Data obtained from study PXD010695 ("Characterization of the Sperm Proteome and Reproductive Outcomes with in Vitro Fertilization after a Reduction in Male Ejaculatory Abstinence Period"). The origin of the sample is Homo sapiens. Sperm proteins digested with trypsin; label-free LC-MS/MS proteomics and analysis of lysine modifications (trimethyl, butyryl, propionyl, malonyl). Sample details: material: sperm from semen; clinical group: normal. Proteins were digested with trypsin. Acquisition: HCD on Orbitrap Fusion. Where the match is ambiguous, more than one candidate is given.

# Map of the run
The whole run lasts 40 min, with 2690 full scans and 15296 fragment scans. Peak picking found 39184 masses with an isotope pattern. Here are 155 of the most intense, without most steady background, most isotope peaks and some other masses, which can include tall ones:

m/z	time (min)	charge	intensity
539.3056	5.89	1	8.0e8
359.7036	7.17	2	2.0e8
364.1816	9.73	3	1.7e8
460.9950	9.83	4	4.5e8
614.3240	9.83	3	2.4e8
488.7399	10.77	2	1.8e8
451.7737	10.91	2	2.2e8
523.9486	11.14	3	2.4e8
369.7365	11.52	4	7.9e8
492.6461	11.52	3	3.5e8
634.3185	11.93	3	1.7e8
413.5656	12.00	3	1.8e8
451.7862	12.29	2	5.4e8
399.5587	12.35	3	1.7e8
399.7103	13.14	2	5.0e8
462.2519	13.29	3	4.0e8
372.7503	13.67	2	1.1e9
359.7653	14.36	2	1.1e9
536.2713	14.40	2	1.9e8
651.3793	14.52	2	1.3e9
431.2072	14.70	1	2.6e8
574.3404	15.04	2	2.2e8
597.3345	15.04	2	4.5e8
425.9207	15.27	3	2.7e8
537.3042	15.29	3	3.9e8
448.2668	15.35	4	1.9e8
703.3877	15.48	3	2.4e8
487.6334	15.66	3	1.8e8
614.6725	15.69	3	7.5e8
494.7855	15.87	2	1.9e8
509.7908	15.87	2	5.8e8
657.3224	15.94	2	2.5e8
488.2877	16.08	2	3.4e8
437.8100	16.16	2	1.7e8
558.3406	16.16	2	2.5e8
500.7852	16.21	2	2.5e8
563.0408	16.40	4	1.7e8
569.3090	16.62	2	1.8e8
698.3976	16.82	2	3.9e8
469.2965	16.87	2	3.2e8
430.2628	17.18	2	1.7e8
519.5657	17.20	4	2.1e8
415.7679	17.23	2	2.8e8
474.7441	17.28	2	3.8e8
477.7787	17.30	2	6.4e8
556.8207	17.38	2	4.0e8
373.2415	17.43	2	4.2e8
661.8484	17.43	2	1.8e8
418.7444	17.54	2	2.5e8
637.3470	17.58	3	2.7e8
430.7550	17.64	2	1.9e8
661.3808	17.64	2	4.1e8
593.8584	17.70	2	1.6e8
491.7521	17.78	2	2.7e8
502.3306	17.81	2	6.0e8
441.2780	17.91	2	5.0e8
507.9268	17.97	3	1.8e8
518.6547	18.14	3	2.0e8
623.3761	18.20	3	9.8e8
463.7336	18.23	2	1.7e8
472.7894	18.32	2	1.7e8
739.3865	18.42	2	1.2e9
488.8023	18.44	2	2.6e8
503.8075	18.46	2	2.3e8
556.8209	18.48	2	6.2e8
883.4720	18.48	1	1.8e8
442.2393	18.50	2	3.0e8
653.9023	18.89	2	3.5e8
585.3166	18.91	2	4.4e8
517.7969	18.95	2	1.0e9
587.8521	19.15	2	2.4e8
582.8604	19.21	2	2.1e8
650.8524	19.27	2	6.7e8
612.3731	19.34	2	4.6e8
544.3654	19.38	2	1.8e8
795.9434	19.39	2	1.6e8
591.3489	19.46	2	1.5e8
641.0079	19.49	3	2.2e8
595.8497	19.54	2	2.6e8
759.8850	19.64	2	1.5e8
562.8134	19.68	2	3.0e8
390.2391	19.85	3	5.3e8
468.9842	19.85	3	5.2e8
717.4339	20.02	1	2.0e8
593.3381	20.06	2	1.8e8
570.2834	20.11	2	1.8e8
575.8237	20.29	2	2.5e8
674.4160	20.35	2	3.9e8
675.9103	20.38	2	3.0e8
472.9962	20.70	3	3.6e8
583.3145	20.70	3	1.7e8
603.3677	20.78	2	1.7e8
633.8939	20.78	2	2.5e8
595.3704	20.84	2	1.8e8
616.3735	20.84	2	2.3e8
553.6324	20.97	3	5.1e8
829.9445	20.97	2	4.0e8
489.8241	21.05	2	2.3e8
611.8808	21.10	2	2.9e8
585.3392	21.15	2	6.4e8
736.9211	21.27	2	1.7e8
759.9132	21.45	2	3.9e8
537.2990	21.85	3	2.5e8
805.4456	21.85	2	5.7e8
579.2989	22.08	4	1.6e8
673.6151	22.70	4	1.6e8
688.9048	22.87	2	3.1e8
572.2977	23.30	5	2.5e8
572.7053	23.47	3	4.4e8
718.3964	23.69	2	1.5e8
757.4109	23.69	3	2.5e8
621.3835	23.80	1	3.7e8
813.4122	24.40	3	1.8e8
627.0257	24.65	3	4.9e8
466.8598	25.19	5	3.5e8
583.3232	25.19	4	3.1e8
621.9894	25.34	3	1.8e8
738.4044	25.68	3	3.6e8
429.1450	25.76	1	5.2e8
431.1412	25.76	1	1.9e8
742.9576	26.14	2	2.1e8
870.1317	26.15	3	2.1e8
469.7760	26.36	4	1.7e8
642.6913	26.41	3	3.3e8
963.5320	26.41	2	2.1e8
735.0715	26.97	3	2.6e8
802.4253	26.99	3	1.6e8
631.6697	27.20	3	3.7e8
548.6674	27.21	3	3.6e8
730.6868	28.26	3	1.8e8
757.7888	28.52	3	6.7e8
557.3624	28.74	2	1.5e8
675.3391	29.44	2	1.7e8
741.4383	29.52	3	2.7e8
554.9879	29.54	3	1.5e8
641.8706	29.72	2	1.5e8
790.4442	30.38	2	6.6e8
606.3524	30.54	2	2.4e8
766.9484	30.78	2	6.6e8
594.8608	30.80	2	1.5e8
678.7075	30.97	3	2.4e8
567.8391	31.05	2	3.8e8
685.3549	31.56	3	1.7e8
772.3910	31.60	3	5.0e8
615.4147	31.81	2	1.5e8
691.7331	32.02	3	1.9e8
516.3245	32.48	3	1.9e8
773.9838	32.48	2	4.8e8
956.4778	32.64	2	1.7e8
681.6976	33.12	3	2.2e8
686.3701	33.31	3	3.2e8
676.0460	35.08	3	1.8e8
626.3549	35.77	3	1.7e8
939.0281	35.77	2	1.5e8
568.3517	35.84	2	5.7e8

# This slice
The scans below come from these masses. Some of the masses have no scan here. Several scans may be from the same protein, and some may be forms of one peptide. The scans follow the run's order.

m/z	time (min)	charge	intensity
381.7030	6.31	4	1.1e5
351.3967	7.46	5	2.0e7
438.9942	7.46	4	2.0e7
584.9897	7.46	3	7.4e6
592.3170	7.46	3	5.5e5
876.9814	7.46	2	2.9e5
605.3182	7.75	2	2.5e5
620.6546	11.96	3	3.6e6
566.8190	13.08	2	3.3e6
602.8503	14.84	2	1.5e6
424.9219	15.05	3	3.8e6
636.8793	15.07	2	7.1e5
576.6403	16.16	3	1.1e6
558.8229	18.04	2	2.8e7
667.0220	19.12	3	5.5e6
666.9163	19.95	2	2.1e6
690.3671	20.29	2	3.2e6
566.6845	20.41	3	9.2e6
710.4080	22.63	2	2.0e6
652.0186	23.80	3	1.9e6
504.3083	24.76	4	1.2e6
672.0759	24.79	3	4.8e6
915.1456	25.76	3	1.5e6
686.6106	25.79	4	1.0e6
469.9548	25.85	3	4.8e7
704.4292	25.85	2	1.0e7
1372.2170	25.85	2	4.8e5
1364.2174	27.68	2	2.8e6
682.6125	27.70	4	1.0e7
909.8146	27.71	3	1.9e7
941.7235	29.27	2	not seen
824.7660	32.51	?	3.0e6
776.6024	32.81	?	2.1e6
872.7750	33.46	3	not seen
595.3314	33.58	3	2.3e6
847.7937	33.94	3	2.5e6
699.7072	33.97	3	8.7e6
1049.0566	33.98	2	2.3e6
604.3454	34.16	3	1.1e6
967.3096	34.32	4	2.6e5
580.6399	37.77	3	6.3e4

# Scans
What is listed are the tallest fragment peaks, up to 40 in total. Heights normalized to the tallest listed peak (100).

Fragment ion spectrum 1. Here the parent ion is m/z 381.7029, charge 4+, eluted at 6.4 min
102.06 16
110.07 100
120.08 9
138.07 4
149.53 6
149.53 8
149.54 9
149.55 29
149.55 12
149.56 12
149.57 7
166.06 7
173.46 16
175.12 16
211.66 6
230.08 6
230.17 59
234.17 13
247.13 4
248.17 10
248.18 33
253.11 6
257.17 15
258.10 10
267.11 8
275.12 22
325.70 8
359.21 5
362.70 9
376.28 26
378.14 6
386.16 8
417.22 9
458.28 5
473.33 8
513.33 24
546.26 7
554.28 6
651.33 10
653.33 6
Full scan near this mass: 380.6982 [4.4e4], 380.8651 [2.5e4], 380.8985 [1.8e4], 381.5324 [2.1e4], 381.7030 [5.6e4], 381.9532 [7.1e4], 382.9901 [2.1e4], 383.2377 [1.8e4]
Best hit: HHEEEIVHHK[+229.1629], firm
Peak annotations: 376.28 -> y(1); 513.33 -> y(2); 257.17 -> y(2)²⁺; 325.70 -> y(3)²⁺; 275.12 -> b(2); 138.07 -> b(2)²⁺; 267.11 -> b(4)²⁺; 386.16 -> b(3)-H2O; 247.13 -> a(2); 102.06 -> E immonium; 110.07 -> H immonium; 230.17 -> intact tag

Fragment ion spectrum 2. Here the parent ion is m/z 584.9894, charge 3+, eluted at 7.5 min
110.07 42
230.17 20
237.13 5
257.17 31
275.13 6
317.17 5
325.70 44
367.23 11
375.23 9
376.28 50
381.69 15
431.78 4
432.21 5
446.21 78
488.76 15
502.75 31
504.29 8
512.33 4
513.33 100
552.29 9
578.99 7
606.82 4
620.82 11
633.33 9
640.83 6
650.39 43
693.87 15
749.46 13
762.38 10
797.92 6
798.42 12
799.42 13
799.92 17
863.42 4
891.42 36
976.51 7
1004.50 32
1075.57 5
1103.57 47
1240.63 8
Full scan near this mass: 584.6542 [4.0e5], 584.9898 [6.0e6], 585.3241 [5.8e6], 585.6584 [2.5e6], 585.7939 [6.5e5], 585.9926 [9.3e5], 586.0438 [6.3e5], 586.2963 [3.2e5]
Relative to scan 1, this peptide measures about 229.16 Da heavier. Shared peaks include scan 1's y(1), y(2), y(2)²⁺ and y(3)²⁺. Shifted by that mass, divided by the ion's charge: that scan's b(2) to 504.29, b(4)²⁺ to 381.69.
Best hit: [+229.1629]-HHEEEIVHHK[+229.1629], firm
Peak annotations: 376.28 -> y(1); 513.33 -> y(2); 257.17 -> y(2)²⁺; 650.39 -> y(3); 325.70 -> y(3)²⁺; 749.46 -> y(4); 375.23 -> y(4)²⁺; 431.78 -> y(5)²⁺; 693.87 -> y(9)²⁺; 367.23 -> b(1); 504.29 -> b(2); 633.33 -> b(3); 317.17 -> b(3)²⁺; 762.38 -> b(4); 381.69 -> b(4)²⁺; 891.42 -> b(5); 446.21 -> b(5)²⁺; 1004.50 -> b(6); 502.75 -> b(6)²⁺; 1103.57 -> b(7); 552.29 -> b(7)²⁺; 1240.63 -> b(8); 620.82 -> b(8)²⁺; 863.42 -> a(5); 976.51 -> a(6); 1075.57 -> a(7); 578.99 -> p-H2O³⁺; 237.13 -> internal VH; 275.13 -> internal HH; 110.07 -> H immonium; 230.17 -> intact tag

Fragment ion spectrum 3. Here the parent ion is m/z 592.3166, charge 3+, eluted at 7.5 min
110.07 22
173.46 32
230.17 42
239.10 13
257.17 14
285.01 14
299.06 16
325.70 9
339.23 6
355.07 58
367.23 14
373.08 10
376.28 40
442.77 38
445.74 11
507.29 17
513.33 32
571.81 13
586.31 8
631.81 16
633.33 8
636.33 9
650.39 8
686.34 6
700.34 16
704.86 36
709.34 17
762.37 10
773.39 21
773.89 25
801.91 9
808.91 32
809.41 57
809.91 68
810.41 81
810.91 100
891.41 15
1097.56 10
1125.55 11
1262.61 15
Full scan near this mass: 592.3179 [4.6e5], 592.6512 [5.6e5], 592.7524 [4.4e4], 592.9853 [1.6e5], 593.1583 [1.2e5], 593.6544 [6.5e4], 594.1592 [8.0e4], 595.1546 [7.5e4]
Best hit: no confident match

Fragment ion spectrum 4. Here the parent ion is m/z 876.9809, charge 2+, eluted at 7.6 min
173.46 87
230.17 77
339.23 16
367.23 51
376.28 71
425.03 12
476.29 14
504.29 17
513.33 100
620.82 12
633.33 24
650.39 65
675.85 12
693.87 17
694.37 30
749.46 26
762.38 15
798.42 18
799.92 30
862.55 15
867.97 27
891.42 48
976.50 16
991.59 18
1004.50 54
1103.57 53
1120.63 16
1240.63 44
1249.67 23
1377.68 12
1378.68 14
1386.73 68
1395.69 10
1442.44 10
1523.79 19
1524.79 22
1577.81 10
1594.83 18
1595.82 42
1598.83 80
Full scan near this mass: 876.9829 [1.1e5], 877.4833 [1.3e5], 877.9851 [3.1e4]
Same neutral mass as scan 2, in a different charge state and at about the same time. Recurring here: scan 2's b(7), b(8), b(8)²⁺, y(1), y(2), y(3), y(4) and y(9)²⁺.
Best hit: [+229.1629]-HHEEEIVHHK[+229.1629], firm
Peak annotations: 376.28 -> y(1); 513.33 -> y(2); 650.39 -> y(3); 749.46 -> y(4); 862.55 -> y(5); 991.59 -> y(6); 1120.63 -> y(7); 1249.67 -> y(8); 1386.73 -> y(9); 693.87 -> y(9)²⁺; 367.23 -> b(1); 504.29 -> b(2); 633.33 -> b(3); 891.42 -> b(5); 1004.50 -> b(6); 1103.57 -> b(7); 1240.63 -> b(8); 620.82 -> b(8)²⁺; 1377.68 -> b(9); 339.23 -> a(1); 476.29 -> a(2); 976.50 -> a(6); 867.97 -> p-H2O²⁺; 230.17 -> intact tag; 1378.68 -> b(9) M+1

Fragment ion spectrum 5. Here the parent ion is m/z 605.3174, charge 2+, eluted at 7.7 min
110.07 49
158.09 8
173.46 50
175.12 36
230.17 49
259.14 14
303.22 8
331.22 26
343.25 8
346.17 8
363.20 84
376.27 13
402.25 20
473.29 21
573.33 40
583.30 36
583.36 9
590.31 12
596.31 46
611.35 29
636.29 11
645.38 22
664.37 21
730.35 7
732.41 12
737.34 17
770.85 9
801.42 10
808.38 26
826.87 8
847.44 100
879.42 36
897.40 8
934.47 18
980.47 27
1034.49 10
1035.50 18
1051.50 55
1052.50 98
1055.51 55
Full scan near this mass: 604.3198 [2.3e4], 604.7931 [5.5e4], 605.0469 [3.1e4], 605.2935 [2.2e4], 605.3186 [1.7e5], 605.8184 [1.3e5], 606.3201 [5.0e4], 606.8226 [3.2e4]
Best hit: [+229.1629]-TAATASDSTR, firm
Peak annotations: 175.12 -> y(1); 363.20 -> y(3); 636.29 -> y(6); 737.34 -> y(7); 808.38 -> y(8); 879.42 -> y(9); 331.22 -> b(1); 402.25 -> b(2); 473.29 -> b(3); 645.38 -> b(5); 732.41 -> b(6); 847.44 -> b(7); 934.47 -> b(8); 158.09 -> y(1)-NH3; 259.14 -> y(2)-NH3; 346.17 -> y(3)-NH3; 303.22 -> a(1); 596.31 -> p-H2O²⁺; 230.17 -> intact tag

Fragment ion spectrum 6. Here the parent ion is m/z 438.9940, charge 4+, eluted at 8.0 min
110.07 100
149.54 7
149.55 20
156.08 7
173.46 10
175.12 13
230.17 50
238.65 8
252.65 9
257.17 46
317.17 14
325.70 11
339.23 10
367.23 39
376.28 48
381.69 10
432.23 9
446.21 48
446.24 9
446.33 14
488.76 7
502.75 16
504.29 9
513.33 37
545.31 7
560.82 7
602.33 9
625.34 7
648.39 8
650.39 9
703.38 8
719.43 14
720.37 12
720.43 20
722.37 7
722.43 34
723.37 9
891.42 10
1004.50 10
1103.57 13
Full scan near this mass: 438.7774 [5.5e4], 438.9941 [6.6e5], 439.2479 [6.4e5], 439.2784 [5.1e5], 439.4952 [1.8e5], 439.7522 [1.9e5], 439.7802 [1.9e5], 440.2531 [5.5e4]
Same neutral mass as scan 4, in a different charge state and at about the same time. Shared peaks include scan 4's b(1), b(2), b(5), b(6), b(7), y(1), y(2) and y(3).
Best hit: [+229.1629]-HHEEEIVHHK[+229.1629], firm
Peak annotations: 376.28 -> y(1); 513.33 -> y(2); 257.17 -> y(2)²⁺; 650.39 -> y(3); 325.70 -> y(3)²⁺; 560.82 -> y(7)²⁺; 625.34 -> y(8)²⁺; 367.23 -> b(1); 504.29 -> b(2); 252.65 -> b(2)²⁺; 317.17 -> b(3)²⁺; 381.69 -> b(4)²⁺; 891.42 -> b(5); 446.21 -> b(5)²⁺; 1004.50 -> b(6); 502.75 -> b(6)²⁺; 1103.57 -> b(7); 339.23 -> a(1); 110.07 -> H immonium; 230.17 -> intact tag

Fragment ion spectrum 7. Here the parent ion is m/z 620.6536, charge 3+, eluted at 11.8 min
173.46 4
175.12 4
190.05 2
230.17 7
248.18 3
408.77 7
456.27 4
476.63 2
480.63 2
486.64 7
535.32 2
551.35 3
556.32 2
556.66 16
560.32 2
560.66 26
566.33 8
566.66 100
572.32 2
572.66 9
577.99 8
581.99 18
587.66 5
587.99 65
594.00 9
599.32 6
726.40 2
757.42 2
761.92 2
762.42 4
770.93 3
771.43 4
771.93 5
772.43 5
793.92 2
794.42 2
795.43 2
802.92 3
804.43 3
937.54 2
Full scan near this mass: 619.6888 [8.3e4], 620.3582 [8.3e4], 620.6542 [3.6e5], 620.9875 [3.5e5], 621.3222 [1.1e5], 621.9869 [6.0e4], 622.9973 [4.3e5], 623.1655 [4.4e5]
Best hit: no confident match

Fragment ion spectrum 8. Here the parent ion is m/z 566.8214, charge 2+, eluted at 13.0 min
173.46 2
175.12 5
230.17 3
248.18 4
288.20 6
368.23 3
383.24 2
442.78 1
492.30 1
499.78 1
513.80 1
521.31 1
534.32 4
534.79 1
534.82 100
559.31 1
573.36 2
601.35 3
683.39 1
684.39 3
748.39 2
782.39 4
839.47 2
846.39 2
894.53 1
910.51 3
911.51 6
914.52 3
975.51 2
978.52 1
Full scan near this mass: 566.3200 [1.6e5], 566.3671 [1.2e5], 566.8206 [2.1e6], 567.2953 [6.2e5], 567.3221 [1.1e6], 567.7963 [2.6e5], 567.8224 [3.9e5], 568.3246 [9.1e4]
Best hit: [+229.1629]-GVSQM[+15.9949]PLR, good
Peak annotations: 175.12 -> y(1); 288.20 -> y(2); 601.35 -> b(4); 748.39 -> b(5); 368.23 -> y(3)-NH3; 683.39 -> y(6)-CH4SO; 684.39 -> b(5)-CH4SO; 894.53 -> b(7)-CH4SO; 573.36 -> a(4); 534.82 -> p-CH4SO²⁺; 230.17 -> intact tag

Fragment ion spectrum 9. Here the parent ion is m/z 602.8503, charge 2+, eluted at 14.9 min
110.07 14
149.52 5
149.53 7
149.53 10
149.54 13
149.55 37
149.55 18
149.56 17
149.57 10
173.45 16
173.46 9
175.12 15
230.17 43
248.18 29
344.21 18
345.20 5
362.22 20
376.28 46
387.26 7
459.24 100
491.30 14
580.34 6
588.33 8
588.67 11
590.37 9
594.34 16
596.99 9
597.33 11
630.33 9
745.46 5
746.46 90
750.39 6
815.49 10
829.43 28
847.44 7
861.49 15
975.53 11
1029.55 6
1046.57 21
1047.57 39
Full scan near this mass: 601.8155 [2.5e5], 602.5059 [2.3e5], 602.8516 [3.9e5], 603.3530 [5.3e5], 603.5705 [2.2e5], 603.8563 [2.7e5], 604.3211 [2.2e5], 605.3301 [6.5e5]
Best hit: [+229.1629]-NN[+0.9840]GVVDK[+229.1629], firm
Peak annotations: 376.28 -> y(1); 491.30 -> y(2); 590.37 -> y(3); 746.46 -> y(5); 861.49 -> y(6); 344.21 -> b(1); 459.24 -> b(2); 829.43 -> b(6); 594.34 -> p-NH3²⁺; 230.17 -> intact tag

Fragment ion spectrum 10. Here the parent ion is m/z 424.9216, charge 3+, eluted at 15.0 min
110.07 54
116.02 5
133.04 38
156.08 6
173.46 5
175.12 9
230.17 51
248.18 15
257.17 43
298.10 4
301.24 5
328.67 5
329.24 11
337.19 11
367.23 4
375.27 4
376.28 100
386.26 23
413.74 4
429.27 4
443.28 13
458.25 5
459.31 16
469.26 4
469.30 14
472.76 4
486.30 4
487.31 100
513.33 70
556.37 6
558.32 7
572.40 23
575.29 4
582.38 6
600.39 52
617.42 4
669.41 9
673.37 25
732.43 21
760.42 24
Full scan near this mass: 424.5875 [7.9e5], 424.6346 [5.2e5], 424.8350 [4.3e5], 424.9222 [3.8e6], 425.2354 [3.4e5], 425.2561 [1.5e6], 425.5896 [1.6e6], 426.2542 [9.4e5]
Best hit: [+229.1629]-VGTLC[+57.0215]HK[+229.1629], firm
Peak annotations: 376.28 -> y(1); 513.33 -> y(2); 257.17 -> y(2)²⁺; 673.37 -> y(3); 337.19 -> y(3)²⁺; 472.76 -> y(6)²⁺; 329.24 -> b(1); 386.26 -> b(2); 487.31 -> b(3); 600.39 -> b(4); 760.42 -> b(5); 328.67 -> y(3)-NH3²⁺; 469.30 -> b(3)-H2O; 582.38 -> b(4)-H2O; 301.24 -> a(1); 459.31 -> a(3); 572.40 -> a(4); 732.43 -> a(5); 298.10 -> internal C[+57.0215]H; 110.07 -> H immonium; 133.04 -> C(cam) immonium; 230.17 -> intact tag

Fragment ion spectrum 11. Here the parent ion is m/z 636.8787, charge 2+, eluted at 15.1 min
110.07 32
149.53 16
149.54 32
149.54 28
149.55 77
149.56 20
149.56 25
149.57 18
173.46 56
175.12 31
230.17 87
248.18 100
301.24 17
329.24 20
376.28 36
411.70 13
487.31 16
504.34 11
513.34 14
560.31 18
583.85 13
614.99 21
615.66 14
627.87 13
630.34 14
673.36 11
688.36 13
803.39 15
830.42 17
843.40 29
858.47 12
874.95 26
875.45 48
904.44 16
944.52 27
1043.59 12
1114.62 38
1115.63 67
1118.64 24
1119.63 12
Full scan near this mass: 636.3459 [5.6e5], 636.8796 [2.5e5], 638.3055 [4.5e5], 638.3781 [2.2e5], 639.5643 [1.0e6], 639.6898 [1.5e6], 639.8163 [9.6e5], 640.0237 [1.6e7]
Same neutral mass as scan 10, at another charge and at about the same time. The peaks in common include scan 10's b(1), b(3), y(1), y(2) and y(3).
Best hit: [+229.1629]-VGTLC[+57.0215]HK[+229.1629], firm
Peak annotations: 376.28 -> y(1); 513.34 -> y(2); 673.36 -> y(3); 944.52 -> y(6); 329.24 -> b(1); 487.31 -> b(3); 301.24 -> a(1); 627.87 -> p-H2O²⁺; 110.07 -> H immonium; 230.17 -> intact tag

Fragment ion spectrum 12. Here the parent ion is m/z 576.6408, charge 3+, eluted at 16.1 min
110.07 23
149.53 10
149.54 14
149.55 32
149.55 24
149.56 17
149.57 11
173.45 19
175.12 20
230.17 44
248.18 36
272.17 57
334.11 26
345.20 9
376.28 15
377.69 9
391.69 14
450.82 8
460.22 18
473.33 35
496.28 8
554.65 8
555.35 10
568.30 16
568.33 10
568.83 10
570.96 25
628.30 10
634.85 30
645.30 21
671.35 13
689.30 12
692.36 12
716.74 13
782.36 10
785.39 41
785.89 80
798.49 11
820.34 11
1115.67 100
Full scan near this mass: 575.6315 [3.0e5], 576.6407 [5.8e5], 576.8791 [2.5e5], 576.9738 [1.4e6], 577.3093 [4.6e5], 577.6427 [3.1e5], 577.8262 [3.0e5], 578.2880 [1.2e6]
Best hit: [+229.1629]-DDGQHMWRPK[+229.1629], firm
Peak annotations: 376.28 -> y(1); 473.33 -> y(2); 634.85 -> y(8)²⁺; 692.36 -> y(9)²⁺; 345.20 -> b(1); 460.22 -> b(2); 645.30 -> b(4); 782.36 -> b(5); 391.69 -> b(5)²⁺; 628.30 -> b(8)²⁺; 798.49 -> y(4)-NH3; 570.96 -> p-NH3³⁺; 110.07 -> H immonium; 230.17 -> intact tag

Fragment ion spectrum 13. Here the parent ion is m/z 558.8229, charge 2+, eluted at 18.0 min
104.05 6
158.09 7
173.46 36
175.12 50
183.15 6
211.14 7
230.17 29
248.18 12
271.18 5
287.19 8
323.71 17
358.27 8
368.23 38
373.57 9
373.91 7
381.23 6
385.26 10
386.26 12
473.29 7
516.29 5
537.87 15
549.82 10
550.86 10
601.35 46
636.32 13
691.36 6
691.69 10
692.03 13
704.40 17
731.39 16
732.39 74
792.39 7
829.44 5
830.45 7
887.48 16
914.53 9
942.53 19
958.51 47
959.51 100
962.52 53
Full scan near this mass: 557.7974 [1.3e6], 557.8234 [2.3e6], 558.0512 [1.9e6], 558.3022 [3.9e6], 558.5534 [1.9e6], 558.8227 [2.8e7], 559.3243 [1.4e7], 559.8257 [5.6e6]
Against scan 8, the neutral mass is about 16.00 Da lighter. The peaks in common include that scan's b(4) and y(1). Moved by the same mass: scan 8's b(5) to 732.39.
Best hit: [+229.1629]-GVSQMPLR, firm
Peak annotations: 175.12 -> y(1); 385.26 -> y(3); 516.29 -> y(4); 731.39 -> y(6); 830.45 -> y(7); 287.19 -> b(1); 386.26 -> b(2); 473.29 -> b(3); 601.35 -> b(4); 732.39 -> b(5); 829.44 -> b(6); 942.53 -> b(7); 158.09 -> y(1)-NH3; 271.18 -> y(2)-NH3; 368.23 -> y(3)-NH3; 358.27 -> a(2); 704.40 -> a(5); 914.53 -> a(7); 549.82 -> p-H2O²⁺; 183.15 -> internal PL-CO; 211.14 -> internal PL; 104.05 -> M immonium; 230.17 -> intact tag

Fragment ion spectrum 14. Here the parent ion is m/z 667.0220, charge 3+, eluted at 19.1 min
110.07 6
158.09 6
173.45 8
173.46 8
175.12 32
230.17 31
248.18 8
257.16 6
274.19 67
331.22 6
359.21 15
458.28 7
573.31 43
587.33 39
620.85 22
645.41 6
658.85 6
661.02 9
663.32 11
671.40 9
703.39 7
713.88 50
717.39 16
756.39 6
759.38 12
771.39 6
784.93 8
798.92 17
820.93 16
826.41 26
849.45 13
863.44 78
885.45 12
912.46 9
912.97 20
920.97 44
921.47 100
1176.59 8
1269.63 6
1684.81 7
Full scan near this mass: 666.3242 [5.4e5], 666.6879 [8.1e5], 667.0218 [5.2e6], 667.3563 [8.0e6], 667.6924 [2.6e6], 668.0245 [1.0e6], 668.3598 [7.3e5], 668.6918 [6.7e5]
Best hit: [+229.1629]-EVDGEGK[+229.1629]PYYEVR, firm
Peak annotations: 175.12 -> y(1); 274.19 -> y(2); 826.41 -> y(6); 620.85 -> y(8)²⁺; 713.88 -> y(10)²⁺; 771.39 -> y(11)²⁺; 820.93 -> y(12)²⁺; 359.21 -> b(1); 458.28 -> b(2); 573.31 -> b(3); 759.38 -> b(5); 587.33 -> b(7)²⁺; 717.39 -> b(9)²⁺; 798.92 -> b(10)²⁺; 863.44 -> b(11)²⁺; 912.97 -> b(12)²⁺; 158.09 -> y(1)-NH3; 257.16 -> y(2)-NH3; 331.22 -> a(1); 661.02 -> p-H2O³⁺; 230.17 -> intact tag

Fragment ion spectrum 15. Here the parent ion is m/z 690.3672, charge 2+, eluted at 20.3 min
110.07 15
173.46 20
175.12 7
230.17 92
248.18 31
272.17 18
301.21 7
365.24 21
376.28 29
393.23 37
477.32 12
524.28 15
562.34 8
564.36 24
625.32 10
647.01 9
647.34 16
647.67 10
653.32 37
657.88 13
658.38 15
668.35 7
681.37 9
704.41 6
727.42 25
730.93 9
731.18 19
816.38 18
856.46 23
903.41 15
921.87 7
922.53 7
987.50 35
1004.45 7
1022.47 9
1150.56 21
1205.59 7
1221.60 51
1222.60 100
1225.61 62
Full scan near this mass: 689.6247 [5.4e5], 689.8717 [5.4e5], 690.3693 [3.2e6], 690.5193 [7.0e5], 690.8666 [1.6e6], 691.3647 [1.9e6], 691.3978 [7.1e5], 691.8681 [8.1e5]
Best hit: [+229.1629]-YMEYSTK[+229.1629], firm
Peak annotations: 376.28 -> y(1); 477.32 -> y(2); 564.36 -> y(3); 727.42 -> y(4); 856.46 -> y(5); 987.50 -> y(6); 393.23 -> b(1); 524.28 -> b(2); 653.32 -> b(3); 816.38 -> b(4); 903.41 -> b(5); 1004.45 -> b(6); 365.24 -> a(1); 625.32 -> a(3); 230.17 -> intact tag

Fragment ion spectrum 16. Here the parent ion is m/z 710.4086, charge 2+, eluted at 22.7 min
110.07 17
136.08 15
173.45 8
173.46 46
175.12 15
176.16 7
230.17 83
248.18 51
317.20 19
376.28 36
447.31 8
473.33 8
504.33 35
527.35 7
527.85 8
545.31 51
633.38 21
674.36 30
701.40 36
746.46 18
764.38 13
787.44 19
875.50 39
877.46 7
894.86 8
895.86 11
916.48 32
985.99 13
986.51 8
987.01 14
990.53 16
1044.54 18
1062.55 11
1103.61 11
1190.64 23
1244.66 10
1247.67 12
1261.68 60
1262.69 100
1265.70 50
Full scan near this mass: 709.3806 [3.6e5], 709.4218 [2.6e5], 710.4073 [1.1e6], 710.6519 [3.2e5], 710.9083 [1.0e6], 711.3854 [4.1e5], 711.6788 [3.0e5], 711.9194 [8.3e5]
Best hit: [+229.1629]-SLDELEQK[+229.1629], firm
Peak annotations: 376.28 -> y(1); 504.33 -> y(2); 633.38 -> y(3); 746.46 -> y(4); 875.50 -> y(5); 990.53 -> y(6); 1103.61 -> y(7); 317.20 -> b(1); 545.31 -> b(3); 674.36 -> b(4); 787.44 -> b(5); 916.48 -> b(6); 1044.54 -> b(7); 701.40 -> p-H2O²⁺; 230.17 -> intact tag

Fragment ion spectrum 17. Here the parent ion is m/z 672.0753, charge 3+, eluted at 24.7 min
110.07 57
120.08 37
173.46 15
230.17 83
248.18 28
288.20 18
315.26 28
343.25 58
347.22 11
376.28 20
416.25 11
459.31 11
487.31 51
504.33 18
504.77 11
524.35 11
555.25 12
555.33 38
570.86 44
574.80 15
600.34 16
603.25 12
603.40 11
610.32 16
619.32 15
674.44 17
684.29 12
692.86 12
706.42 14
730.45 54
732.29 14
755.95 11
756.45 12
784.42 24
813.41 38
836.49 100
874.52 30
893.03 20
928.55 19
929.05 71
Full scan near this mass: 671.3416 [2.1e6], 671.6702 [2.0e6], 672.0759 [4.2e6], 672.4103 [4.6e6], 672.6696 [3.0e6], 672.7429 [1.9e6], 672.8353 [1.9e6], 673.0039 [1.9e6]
Best hit: [+229.1629]-LPDLK[+229.1629]DAEAVQK[+229.1629], firm
Peak annotations: 376.28 -> y(1); 504.33 -> y(2); 603.40 -> y(3); 674.44 -> y(4); 874.52 -> y(6); 730.45 -> y(9)²⁺; 836.49 -> y(11)²⁺; 343.25 -> b(1); 555.33 -> b(3); 570.86 -> b(6)²⁺; 706.42 -> b(9)²⁺; 755.95 -> b(10)²⁺; 487.31 -> y(2)-NH3; 315.26 -> a(1); 230.17 -> intact tag; 756.45 -> b(10)²⁺ M+1

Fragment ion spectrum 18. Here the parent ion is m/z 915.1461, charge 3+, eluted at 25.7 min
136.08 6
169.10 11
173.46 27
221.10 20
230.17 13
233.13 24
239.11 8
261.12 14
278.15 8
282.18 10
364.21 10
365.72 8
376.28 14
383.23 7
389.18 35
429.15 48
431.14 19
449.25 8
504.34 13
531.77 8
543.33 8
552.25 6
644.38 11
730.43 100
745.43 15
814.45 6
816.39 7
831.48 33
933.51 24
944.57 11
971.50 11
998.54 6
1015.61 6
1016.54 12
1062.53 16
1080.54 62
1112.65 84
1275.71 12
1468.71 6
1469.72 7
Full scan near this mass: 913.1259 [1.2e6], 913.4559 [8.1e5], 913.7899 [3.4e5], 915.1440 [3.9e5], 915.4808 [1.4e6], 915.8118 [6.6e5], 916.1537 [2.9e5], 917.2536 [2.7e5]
Best hit: [+229.1629]-ELATTSTM[+15.9949]PYQYPALTPEQK[+229.1629], firm
Peak annotations: 376.28 -> y(1); 504.34 -> y(2); 730.43 -> y(4); 365.72 -> y(4)²⁺; 831.48 -> y(5); 944.57 -> y(6); 1112.65 -> y(8); 1275.71 -> y(9); 543.33 -> b(3); 644.38 -> b(4); 745.43 -> b(5); 933.51 -> b(7); 1080.54 -> b(8); 1468.71 -> b(11); 814.45 -> b(6)-H2O; 1062.53 -> b(8)-H2O; 169.10 -> internal PA; 233.13 -> internal PY-CO; 261.12 -> internal PY; 282.18 -> internal PAL; 383.23 -> internal PALT; 389.18 -> internal PYQ; 552.25 -> internal PYQY; 136.08 -> Y immonium; 230.17 -> intact tag; 1469.72 -> b(11) M+1

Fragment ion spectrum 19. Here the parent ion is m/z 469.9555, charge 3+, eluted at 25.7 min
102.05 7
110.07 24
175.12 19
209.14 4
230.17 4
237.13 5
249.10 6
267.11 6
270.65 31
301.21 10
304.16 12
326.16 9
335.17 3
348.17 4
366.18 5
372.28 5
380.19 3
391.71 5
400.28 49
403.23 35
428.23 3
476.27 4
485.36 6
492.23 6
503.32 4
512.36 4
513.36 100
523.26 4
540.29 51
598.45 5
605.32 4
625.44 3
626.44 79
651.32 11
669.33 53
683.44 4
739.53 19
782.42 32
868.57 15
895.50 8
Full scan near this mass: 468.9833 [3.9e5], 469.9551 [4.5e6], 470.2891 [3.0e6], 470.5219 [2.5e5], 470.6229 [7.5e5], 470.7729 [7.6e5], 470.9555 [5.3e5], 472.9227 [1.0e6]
Best hit: [+229.1629]-AVLLLEHVER, firm
Peak annotations: 175.12 -> y(1); 304.16 -> y(2); 403.23 -> y(3); 540.29 -> y(4); 270.65 -> y(4)²⁺; 669.33 -> y(5); 335.17 -> y(5)²⁺; 782.42 -> y(6); 391.71 -> y(6)²⁺; 895.50 -> y(7); 301.21 -> b(1); 400.28 -> b(2); 513.36 -> b(3); 626.44 -> b(4); 739.53 -> b(5); 868.57 -> b(6); 503.32 -> b(7)²⁺; 523.26 -> y(4)-NH3; 651.32 -> y(5)-H2O; 326.16 -> y(5)-H2O²⁺; 372.28 -> a(2); 485.36 -> a(3); 598.45 -> a(4); 209.14 -> internal HV-CO; 237.13 -> internal HV; 249.10 -> internal EH-H2O; 267.11 -> internal EH; 348.17 -> internal EHV-H2O; 366.18 -> internal EHV; 380.19 -> internal LEH; 102.05 -> E immonium; 110.07 -> H immonium; 230.17 -> intact tag

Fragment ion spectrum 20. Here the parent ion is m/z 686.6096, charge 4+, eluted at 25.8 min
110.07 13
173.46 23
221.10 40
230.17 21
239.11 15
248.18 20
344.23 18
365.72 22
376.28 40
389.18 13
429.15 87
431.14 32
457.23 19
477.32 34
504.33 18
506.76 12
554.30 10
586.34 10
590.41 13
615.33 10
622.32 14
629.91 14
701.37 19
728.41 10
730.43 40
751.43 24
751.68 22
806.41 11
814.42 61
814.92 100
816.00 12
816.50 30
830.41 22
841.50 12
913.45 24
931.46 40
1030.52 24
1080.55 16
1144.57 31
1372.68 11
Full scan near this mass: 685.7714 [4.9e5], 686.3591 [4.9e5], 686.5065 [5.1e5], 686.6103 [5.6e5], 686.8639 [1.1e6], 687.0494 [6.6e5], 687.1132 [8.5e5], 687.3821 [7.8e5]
The same neutral mass as scan 18, at another charge and at about the same time. Recurring here: that scan's b(8), y(1), y(2), y(4) and y(4)²⁺.
Best hit: [+229.1629]-ELATTSTM[+15.9949]PYQYPALTPEQK[+229.1629], tentative
Peak annotations: 376.28 -> y(1); 504.33 -> y(2); 730.43 -> y(4); 365.72 -> y(4)²⁺; 1080.55 -> b(8); 230.17 -> intact tag

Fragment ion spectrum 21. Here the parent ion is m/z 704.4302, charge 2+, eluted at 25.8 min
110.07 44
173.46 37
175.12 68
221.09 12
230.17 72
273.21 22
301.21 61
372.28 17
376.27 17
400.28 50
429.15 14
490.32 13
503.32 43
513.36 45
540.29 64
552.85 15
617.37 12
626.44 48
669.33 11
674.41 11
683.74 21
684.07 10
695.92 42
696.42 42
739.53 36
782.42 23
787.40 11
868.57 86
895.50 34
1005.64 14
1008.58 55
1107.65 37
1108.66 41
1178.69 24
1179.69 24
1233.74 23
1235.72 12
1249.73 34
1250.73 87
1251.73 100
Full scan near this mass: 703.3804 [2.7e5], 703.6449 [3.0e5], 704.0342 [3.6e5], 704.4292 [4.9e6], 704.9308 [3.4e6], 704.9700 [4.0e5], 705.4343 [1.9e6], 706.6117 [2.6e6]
The same neutral mass as scan 19, at another charge and at about the same time. The peaks in common include that scan's b(5), b(6), b(7)²⁺, y(1), y(4), y(5), y(6) and y(7).
Best hit: [+229.1629]-AVLLLEHVER, firm
Peak annotations: 175.12 -> y(1); 540.29 -> y(4); 669.33 -> y(5); 782.42 -> y(6); 895.50 -> y(7); 1008.58 -> y(8); 1107.65 -> y(9); 301.21 -> b(1); 400.28 -> b(2); 513.36 -> b(3); 626.44 -> b(4); 739.53 -> b(5); 868.57 -> b(6); 1005.64 -> b(7); 503.32 -> b(7)²⁺; 552.85 -> b(8)²⁺; 1233.74 -> b(9); 617.37 -> b(9)²⁺; 273.21 -> a(1); 372.28 -> a(2); 695.92 -> p-NH3²⁺; 110.07 -> H immonium; 230.17 -> intact tag; 696.42 -> p-NH3²⁺ M+1; 1108.66 -> y(9) M+1

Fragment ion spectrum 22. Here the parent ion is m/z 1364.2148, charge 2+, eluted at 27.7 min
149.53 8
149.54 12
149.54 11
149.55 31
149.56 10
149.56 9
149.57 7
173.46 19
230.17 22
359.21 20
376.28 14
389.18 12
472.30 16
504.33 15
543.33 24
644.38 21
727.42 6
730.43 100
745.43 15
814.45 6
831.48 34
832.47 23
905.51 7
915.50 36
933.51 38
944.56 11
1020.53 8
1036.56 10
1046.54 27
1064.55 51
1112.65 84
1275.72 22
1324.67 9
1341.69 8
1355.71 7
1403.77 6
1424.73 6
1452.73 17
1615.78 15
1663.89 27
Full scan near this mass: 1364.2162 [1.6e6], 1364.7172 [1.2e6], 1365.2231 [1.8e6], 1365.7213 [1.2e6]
Compared with scan 18, this peptide measures about 16.00 Da lighter. Recurring here: that scan's b(7), y(1), y(2), y(4), y(5), y(6), y(8) and y(9). Shifted by that mass: scan 18's b(8) to 1064.55, b(11) to 1452.73.
Best hit: [+229.1629]-ELATTSTMPYQYPALTPEQK[+229.1629], firm
Peak annotations: 376.28 -> y(1); 504.33 -> y(2); 730.43 -> y(4); 831.48 -> y(5); 944.56 -> y(6); 1112.65 -> y(8); 1275.72 -> y(9); 1403.77 -> y(10); 1663.89 -> y(12); 359.21 -> b(1); 472.30 -> b(2); 543.33 -> b(3); 644.38 -> b(4); 745.43 -> b(5); 832.47 -> b(6); 933.51 -> b(7); 1064.55 -> b(8); 1324.67 -> b(10); 1452.73 -> b(11); 1615.78 -> b(12); 727.42 -> b(5)-H2O; 814.45 -> b(6)-H2O; 915.50 -> b(7)-H2O; 1046.54 -> b(8)-H2O; 905.51 -> a(7); 1036.56 -> a(8); 1424.73 -> a(11); 1355.71 -> p-NH3²⁺; 389.18 -> internal PYQ; 230.17 -> intact tag

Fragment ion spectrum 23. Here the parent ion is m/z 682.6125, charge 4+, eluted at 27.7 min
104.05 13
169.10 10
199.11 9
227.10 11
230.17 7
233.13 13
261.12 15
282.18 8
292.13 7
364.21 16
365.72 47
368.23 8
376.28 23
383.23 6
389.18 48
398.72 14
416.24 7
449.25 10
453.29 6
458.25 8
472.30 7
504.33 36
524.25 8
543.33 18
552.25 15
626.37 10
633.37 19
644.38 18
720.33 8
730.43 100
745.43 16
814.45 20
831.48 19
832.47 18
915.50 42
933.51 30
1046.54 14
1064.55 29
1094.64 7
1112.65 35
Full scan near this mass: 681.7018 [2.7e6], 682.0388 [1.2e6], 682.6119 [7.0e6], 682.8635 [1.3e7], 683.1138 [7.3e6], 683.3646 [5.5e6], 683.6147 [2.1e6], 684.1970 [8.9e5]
Same neutral mass as scan 22, in a different charge state and at about the same time. Shared peaks include scan 22's b(6), b(7), b(8), y(1), y(2), y(4), y(5) and y(8).
Best hit: [+229.1629]-ELATTSTMPYQYPALTPEQK[+229.1629], firm
Peak annotations: 376.28 -> y(1); 504.33 -> y(2); 633.37 -> y(3); 730.43 -> y(4); 365.72 -> y(4)²⁺; 831.48 -> y(5); 416.24 -> y(5)²⁺; 1112.65 -> y(8); 472.30 -> b(2); 543.33 -> b(3); 644.38 -> b(4); 745.43 -> b(5); 832.47 -> b(6); 933.51 -> b(7); 1064.55 -> b(8); 1094.64 -> y(8)-H2O; 626.37 -> b(4)-H2O; 814.45 -> b(6)-H2O; 915.50 -> b(7)-H2O; 1046.54 -> b(8)-H2O; 169.10 -> internal PA; 199.11 -> internal TP; 227.10 -> internal PE; 233.13 -> internal PY-CO; 261.12 -> internal PY; 282.18 -> internal PAL; 292.13 -> internal YQ; 383.23 -> internal PALT; 389.18 -> internal PYQ; 552.25 -> internal PYQY; 720.33 -> internal PYQYPA; 104.05 -> M immonium; 230.17 -> intact tag

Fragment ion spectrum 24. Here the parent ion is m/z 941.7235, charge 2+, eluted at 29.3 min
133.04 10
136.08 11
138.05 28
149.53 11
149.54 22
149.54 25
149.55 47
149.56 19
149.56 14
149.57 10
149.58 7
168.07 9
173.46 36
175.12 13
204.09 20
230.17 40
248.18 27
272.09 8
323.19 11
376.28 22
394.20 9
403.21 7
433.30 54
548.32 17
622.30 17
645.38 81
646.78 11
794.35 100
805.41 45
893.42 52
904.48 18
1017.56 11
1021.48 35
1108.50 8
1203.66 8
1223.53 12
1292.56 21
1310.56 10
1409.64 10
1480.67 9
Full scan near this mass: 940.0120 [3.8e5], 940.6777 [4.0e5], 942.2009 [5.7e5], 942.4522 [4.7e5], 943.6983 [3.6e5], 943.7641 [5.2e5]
Best hit: none found

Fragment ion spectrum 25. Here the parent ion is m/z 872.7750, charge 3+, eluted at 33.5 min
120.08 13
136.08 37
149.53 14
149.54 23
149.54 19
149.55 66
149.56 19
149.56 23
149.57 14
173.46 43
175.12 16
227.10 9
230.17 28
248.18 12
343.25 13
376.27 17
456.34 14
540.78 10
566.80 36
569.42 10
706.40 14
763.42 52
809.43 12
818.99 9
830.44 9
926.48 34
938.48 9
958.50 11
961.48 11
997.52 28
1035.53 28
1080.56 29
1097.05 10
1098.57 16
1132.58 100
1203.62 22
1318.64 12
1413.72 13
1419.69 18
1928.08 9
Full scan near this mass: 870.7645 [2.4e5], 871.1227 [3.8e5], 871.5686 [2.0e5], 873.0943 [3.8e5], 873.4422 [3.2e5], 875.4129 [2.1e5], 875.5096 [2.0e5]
Best hit: [+229.1629]-ALYEGYATVTDAPPEC[+57.0215]FLTLR, firm
Peak annotations: 175.12 -> y(1); 809.43 -> y(6); 938.48 -> y(7); 1035.53 -> y(8); 1132.58 -> y(9); 566.80 -> y(9)²⁺; 1203.62 -> y(10); 1318.64 -> y(11); 1419.69 -> y(12); 706.40 -> b(4); 763.42 -> b(5); 926.48 -> b(6); 997.52 -> b(7); 1098.57 -> b(8); 1413.72 -> b(11); 1080.56 -> b(8)-H2O; 227.10 -> internal PE; 120.08 -> F immonium; 136.08 -> Y immonium; 230.17 -> intact tag

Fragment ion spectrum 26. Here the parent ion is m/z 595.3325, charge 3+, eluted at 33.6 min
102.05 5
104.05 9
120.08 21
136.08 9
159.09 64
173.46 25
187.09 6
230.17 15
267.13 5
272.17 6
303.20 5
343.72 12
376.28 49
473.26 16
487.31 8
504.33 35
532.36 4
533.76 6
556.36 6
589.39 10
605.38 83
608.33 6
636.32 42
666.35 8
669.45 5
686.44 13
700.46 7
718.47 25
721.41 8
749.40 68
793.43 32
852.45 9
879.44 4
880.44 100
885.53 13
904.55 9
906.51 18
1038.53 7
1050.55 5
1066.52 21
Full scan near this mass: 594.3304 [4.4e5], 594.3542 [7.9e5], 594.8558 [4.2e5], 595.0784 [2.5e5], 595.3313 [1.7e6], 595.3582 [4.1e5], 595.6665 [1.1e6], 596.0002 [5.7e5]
Best hit: [+229.1629]-DQYLMWLTQK[+229.1629], firm
Peak annotations: 376.28 -> y(1); 504.33 -> y(2); 605.38 -> y(3); 303.20 -> y(3)²⁺; 718.47 -> y(4); 904.55 -> y(5); 473.26 -> b(2); 636.32 -> b(3); 749.40 -> b(4); 880.44 -> b(5); 1066.52 -> b(6); 487.31 -> y(2)-NH3; 700.46 -> y(4)-H2O; 608.33 -> a(3); 721.41 -> a(4); 852.45 -> a(5); 1038.53 -> a(6); 104.05 -> M immonium; 136.08 -> Y immonium; 159.09 -> W immonium; 230.17 -> intact tag

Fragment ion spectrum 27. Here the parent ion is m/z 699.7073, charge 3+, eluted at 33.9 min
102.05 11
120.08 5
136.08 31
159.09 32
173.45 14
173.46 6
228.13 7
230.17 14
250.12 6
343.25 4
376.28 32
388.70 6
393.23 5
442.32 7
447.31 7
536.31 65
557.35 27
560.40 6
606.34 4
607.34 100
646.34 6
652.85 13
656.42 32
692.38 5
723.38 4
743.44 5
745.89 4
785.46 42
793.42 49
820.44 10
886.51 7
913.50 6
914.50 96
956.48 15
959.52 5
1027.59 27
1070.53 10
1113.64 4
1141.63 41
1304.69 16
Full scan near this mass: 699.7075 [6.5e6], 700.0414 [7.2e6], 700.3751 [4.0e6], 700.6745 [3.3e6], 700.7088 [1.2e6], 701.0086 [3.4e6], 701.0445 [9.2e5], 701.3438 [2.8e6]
Best hit: [+229.1629]-LVDVEELNYWAC[+57.0215]K[+229.1629], firm
Peak annotations: 376.28 -> y(1); 536.31 -> y(2); 607.34 -> y(3); 793.42 -> y(4); 956.48 -> y(5); 1070.53 -> y(6); 343.25 -> b(1); 442.32 -> b(2); 557.35 -> b(3); 656.42 -> b(4); 785.46 -> b(5); 914.50 -> b(6); 1027.59 -> b(7); 1141.63 -> b(8); 1304.69 -> b(9); 388.70 -> y(4)-NH3²⁺; 886.51 -> a(6); 1113.64 -> a(8); 228.13 -> internal LN; 102.05 -> E immonium; 136.08 -> Y immonium; 159.09 -> W immonium; 230.17 -> intact tag

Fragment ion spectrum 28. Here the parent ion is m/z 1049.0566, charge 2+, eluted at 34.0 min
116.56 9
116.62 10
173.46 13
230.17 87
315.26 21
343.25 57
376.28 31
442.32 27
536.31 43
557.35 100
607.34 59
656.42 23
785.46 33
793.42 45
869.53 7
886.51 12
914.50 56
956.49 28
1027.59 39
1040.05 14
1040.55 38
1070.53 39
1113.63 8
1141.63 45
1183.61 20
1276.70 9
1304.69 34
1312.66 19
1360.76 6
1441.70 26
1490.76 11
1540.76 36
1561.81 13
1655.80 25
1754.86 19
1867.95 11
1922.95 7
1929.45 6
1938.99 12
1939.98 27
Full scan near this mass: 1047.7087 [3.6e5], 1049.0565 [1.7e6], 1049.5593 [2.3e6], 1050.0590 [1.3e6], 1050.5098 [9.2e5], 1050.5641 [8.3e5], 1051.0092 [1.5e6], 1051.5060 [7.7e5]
Same neutral mass as scan 27, at another charge and at about the same time. Shared peaks include scan 27's b(8), b(9), y(1), y(2), y(3), y(4), y(5) and y(6).
Best hit: [+229.1629]-LVDVEELNYWAC[+57.0215]K[+229.1629], firm
Peak annotations: 376.28 -> y(1); 536.31 -> y(2); 607.34 -> y(3); 793.42 -> y(4); 956.49 -> y(5); 1070.53 -> y(6); 1183.61 -> y(7); 1312.66 -> y(8); 1441.70 -> y(9); 1540.76 -> y(10); 1655.80 -> y(11); 1754.86 -> y(12); 343.25 -> b(1); 442.32 -> b(2); 557.35 -> b(3); 656.42 -> b(4); 785.46 -> b(5); 914.50 -> b(6); 1027.59 -> b(7); 1141.63 -> b(8); 1304.69 -> b(9); 1490.76 -> b(10); 1561.81 -> b(11); 315.26 -> a(1); 886.51 -> a(6); 1113.63 -> a(8); 1276.70 -> a(9); 1040.05 -> p-H2O²⁺; 1040.55 -> p-NH3²⁺; 230.17 -> intact tag

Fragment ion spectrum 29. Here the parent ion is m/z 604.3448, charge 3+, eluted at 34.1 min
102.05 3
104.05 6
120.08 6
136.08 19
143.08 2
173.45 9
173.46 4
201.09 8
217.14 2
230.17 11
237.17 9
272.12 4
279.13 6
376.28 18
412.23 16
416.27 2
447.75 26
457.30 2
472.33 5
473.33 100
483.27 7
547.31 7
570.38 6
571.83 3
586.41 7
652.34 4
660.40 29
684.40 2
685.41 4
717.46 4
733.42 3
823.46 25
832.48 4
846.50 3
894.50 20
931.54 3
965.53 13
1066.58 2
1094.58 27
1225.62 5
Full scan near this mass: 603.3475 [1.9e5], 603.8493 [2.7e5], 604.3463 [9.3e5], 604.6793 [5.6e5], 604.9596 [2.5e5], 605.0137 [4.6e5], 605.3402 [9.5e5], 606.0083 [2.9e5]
Best hit: [+229.1629]-SVMLYAAEMIPK[+229.1629], firm
Peak annotations: 376.28 -> y(1); 473.33 -> y(2); 237.17 -> y(2)²⁺; 586.41 -> y(3); 717.46 -> y(4); 846.50 -> y(5); 416.27 -> b(2); 547.31 -> b(3); 660.40 -> b(4); 823.46 -> b(5); 894.50 -> b(6); 965.53 -> b(7); 1094.58 -> b(8); 1225.62 -> b(9); 1066.58 -> a(8); 143.08 -> internal AA; 201.09 -> internal AE; 272.12 -> internal AAE; 102.05 -> E immonium; 104.05 -> M immonium; 136.08 -> Y immonium; 230.17 -> intact tag

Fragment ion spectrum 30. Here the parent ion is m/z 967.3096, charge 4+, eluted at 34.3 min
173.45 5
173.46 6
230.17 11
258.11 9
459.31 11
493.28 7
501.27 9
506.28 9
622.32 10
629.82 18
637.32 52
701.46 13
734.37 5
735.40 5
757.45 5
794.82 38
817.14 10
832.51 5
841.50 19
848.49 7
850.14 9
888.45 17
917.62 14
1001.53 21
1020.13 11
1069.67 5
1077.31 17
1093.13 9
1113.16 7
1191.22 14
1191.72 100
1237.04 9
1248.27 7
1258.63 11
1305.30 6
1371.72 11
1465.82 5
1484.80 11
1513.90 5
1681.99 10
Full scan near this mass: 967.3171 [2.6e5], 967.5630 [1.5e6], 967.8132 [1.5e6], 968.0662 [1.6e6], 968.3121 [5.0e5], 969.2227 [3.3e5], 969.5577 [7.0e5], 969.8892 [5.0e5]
Best hit: [+229.1629]-EFMPPGLQELIPFVK[+229.1629]PAPIEQEPSK[+229.1629]K[+229.1629], firm
Peak annotations: 917.62 -> y(4); 459.31 -> y(4)²⁺; 1513.90 -> y(9); 757.45 -> y(9)²⁺; 1681.99 -> y(11); 841.50 -> y(11)²⁺; 1020.13 -> y(12)²⁺; 1069.67 -> y(13)²⁺; 1191.72 -> y(15)²⁺; 794.82 -> y(15)³⁺; 1248.27 -> y(16)²⁺; 832.51 -> y(16)³⁺; 1077.31 -> y(23)³⁺; 506.28 -> b(2); 637.32 -> b(3); 734.37 -> b(4); 888.45 -> b(6); 1001.53 -> b(7); 1258.63 -> b(9); 1371.72 -> b(10); 1484.80 -> b(11); 1093.13 -> b(15)²⁺; 258.11 -> internal QE; 493.28 -> internal PPGLQ; 622.32 -> internal PPGLQE; 701.46 -> internal PFVK[+229.1629]; 230.17 -> intact tag

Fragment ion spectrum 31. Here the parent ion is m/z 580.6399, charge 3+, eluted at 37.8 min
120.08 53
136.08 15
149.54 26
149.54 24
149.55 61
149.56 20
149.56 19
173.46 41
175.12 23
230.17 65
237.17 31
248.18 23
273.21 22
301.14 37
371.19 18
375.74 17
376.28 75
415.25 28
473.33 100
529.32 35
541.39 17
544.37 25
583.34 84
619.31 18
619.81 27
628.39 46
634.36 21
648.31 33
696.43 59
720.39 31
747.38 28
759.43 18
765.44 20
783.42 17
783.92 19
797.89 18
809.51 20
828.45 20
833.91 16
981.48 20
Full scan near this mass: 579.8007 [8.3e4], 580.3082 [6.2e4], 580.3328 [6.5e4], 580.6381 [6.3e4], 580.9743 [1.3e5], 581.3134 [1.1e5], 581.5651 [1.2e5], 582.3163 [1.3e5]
Best hit: [+229.1629]-ADLVMSFVNMVER, firm
Peak annotations: 175.12 -> y(1); 648.31 -> y(5); 747.38 -> y(6); 981.48 -> y(8); 529.32 -> b(3); 628.39 -> b(4); 759.43 -> b(5); 828.45 -> b(6)-H2O; 273.21 -> a(1); 120.08 -> F immonium; 230.17 -> intact tag

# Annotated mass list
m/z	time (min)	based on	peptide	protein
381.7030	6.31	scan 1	HHEEEIVHHK[+229.1629]	ATP5IF1
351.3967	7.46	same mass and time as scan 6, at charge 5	[+229.1629]-HHEEEIVHHK[+229.1629]	ATP5IF1
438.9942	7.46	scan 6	[+229.1629]-HHEEEIVHHK[+229.1629]	ATP5IF1
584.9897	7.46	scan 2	[+229.1629]-HHEEEIVHHK[+229.1629]	ATP5IF1
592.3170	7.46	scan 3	unlabelled	-
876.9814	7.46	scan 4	[+229.1629]-HHEEEIVHHK[+229.1629]	ATP5IF1
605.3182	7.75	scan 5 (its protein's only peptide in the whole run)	[+229.1629]-TAATASDSTR	UBE2F (rests on one peptide)
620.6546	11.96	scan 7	unlabelled	-
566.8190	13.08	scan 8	[+229.1629]-GVSQM[+15.9949]PLR	ATIC
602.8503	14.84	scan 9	[+229.1629]-NN[+0.9840]GVVDK[+229.1629]	ATIC
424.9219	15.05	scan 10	[+229.1629]-VGTLC[+57.0215]HK[+229.1629]	UBA7 (or a close relative)
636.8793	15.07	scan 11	[+229.1629]-VGTLC[+57.0215]HK[+229.1629]	UBA7 (or a close relative)
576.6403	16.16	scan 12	[+229.1629]-DDGQHMWRPK[+229.1629]	DGKA
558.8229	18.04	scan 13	[+229.1629]-GVSQMPLR	ATIC
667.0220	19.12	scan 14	[+229.1629]-EVDGEGK[+229.1629]PYYEVR	DPP3
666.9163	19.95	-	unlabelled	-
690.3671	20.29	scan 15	[+229.1629]-YMEYSTK[+229.1629]	DGKA
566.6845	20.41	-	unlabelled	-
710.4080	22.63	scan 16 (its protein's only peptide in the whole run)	[+229.1629]-SLDELEQK[+229.1629]	TTI1 (rests on one peptide)
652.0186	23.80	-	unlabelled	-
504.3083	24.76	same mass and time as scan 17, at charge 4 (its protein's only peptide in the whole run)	[+229.1629]-LPDLK[+229.1629]DAEAVQK[+229.1629]	TOMM20 (rests on one peptide)
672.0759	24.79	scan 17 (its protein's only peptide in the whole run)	[+229.1629]-LPDLK[+229.1629]DAEAVQK[+229.1629]	TOMM20 (rests on one peptide)
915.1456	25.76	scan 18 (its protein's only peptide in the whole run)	[+229.1629]-ELATTSTM[+15.9949]PYQYPALTPEQK[+229.1629]	ALDOA (rests on one peptide)
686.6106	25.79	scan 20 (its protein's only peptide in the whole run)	[+229.1629]-ELATTSTM[+15.9949]PYQYPALTPEQK[+229.1629] (uncertain)	ALDOA, if the peptide is right (rests on one peptide)
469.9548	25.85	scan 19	[+229.1629]-AVLLLEHVER	ACSL6
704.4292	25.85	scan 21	[+229.1629]-AVLLLEHVER	ACSL6
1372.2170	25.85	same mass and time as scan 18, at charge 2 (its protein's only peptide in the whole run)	[+229.1629]-ELATTSTM[+15.9949]PYQYPALTPEQK[+229.1629]	ALDOA (rests on one peptide)
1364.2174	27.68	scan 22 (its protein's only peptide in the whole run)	[+229.1629]-ELATTSTMPYQYPALTPEQK[+229.1629]	ALDOA (rests on one peptide)
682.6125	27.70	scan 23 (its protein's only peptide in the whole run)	[+229.1629]-ELATTSTMPYQYPALTPEQK[+229.1629]	ALDOA (rests on one peptide)
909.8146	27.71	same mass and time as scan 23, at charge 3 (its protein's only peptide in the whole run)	[+229.1629]-ELATTSTMPYQYPALTPEQK[+229.1629]	ALDOA (rests on one peptide)
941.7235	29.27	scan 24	unlabelled	-
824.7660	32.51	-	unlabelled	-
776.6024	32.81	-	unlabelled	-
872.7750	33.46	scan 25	[+229.1629]-ALYEGYATVTDAPPEC[+57.0215]FLTLR	DPP3
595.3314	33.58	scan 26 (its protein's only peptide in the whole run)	[+229.1629]-DQYLMWLTQK[+229.1629]	PIK3R1 (rests on one peptide)
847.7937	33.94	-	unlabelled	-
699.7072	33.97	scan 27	[+229.1629]-LVDVEELNYWAC[+57.0215]K[+229.1629]	ACSL6
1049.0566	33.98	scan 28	[+229.1629]-LVDVEELNYWAC[+57.0215]K[+229.1629]	ACSL6
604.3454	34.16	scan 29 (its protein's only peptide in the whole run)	[+229.1629]-SVMLYAAEMIPK[+229.1629]	SRP19 (rests on one peptide)
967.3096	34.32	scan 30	[+229.1629]-EFMPPGLQELIPFVK[+229.1629]PAPIEQEPSK[+229.1629]K[+229.1629]	SARS1
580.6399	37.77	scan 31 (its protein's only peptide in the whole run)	[+229.1629]-ADLVMSFVNMVER	BMP8A (or a close relative) (rests on one peptide)

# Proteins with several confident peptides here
- Scans 8, 9 and 13: 2 peptides of Bifunctional purine biosynthesis protein ATIC (ATIC, P31939). These scans cover residues 200-207 and 391-397 of its 592 residues.
- Scans 12 and 15: 2 peptides of Diacylglycerol kinase alpha (DGKA, P23743). These scans cover residues 19-25 and 202-211 of its 735 residues.
- Scans 14 and 25: 2 peptides of Dipeptidyl peptidase 3 (DPP3, Q9NY33). These scans cover residues 203-215 and 639-659 of its 737 residues.
- Scans 19, 21, 27 and 28: 2 peptides of Long-chain-fatty-acid--CoA ligase 6 (ACSL6, Q9UKU0). These scans cover residues 206-215 and 491-503 of its 697 residues.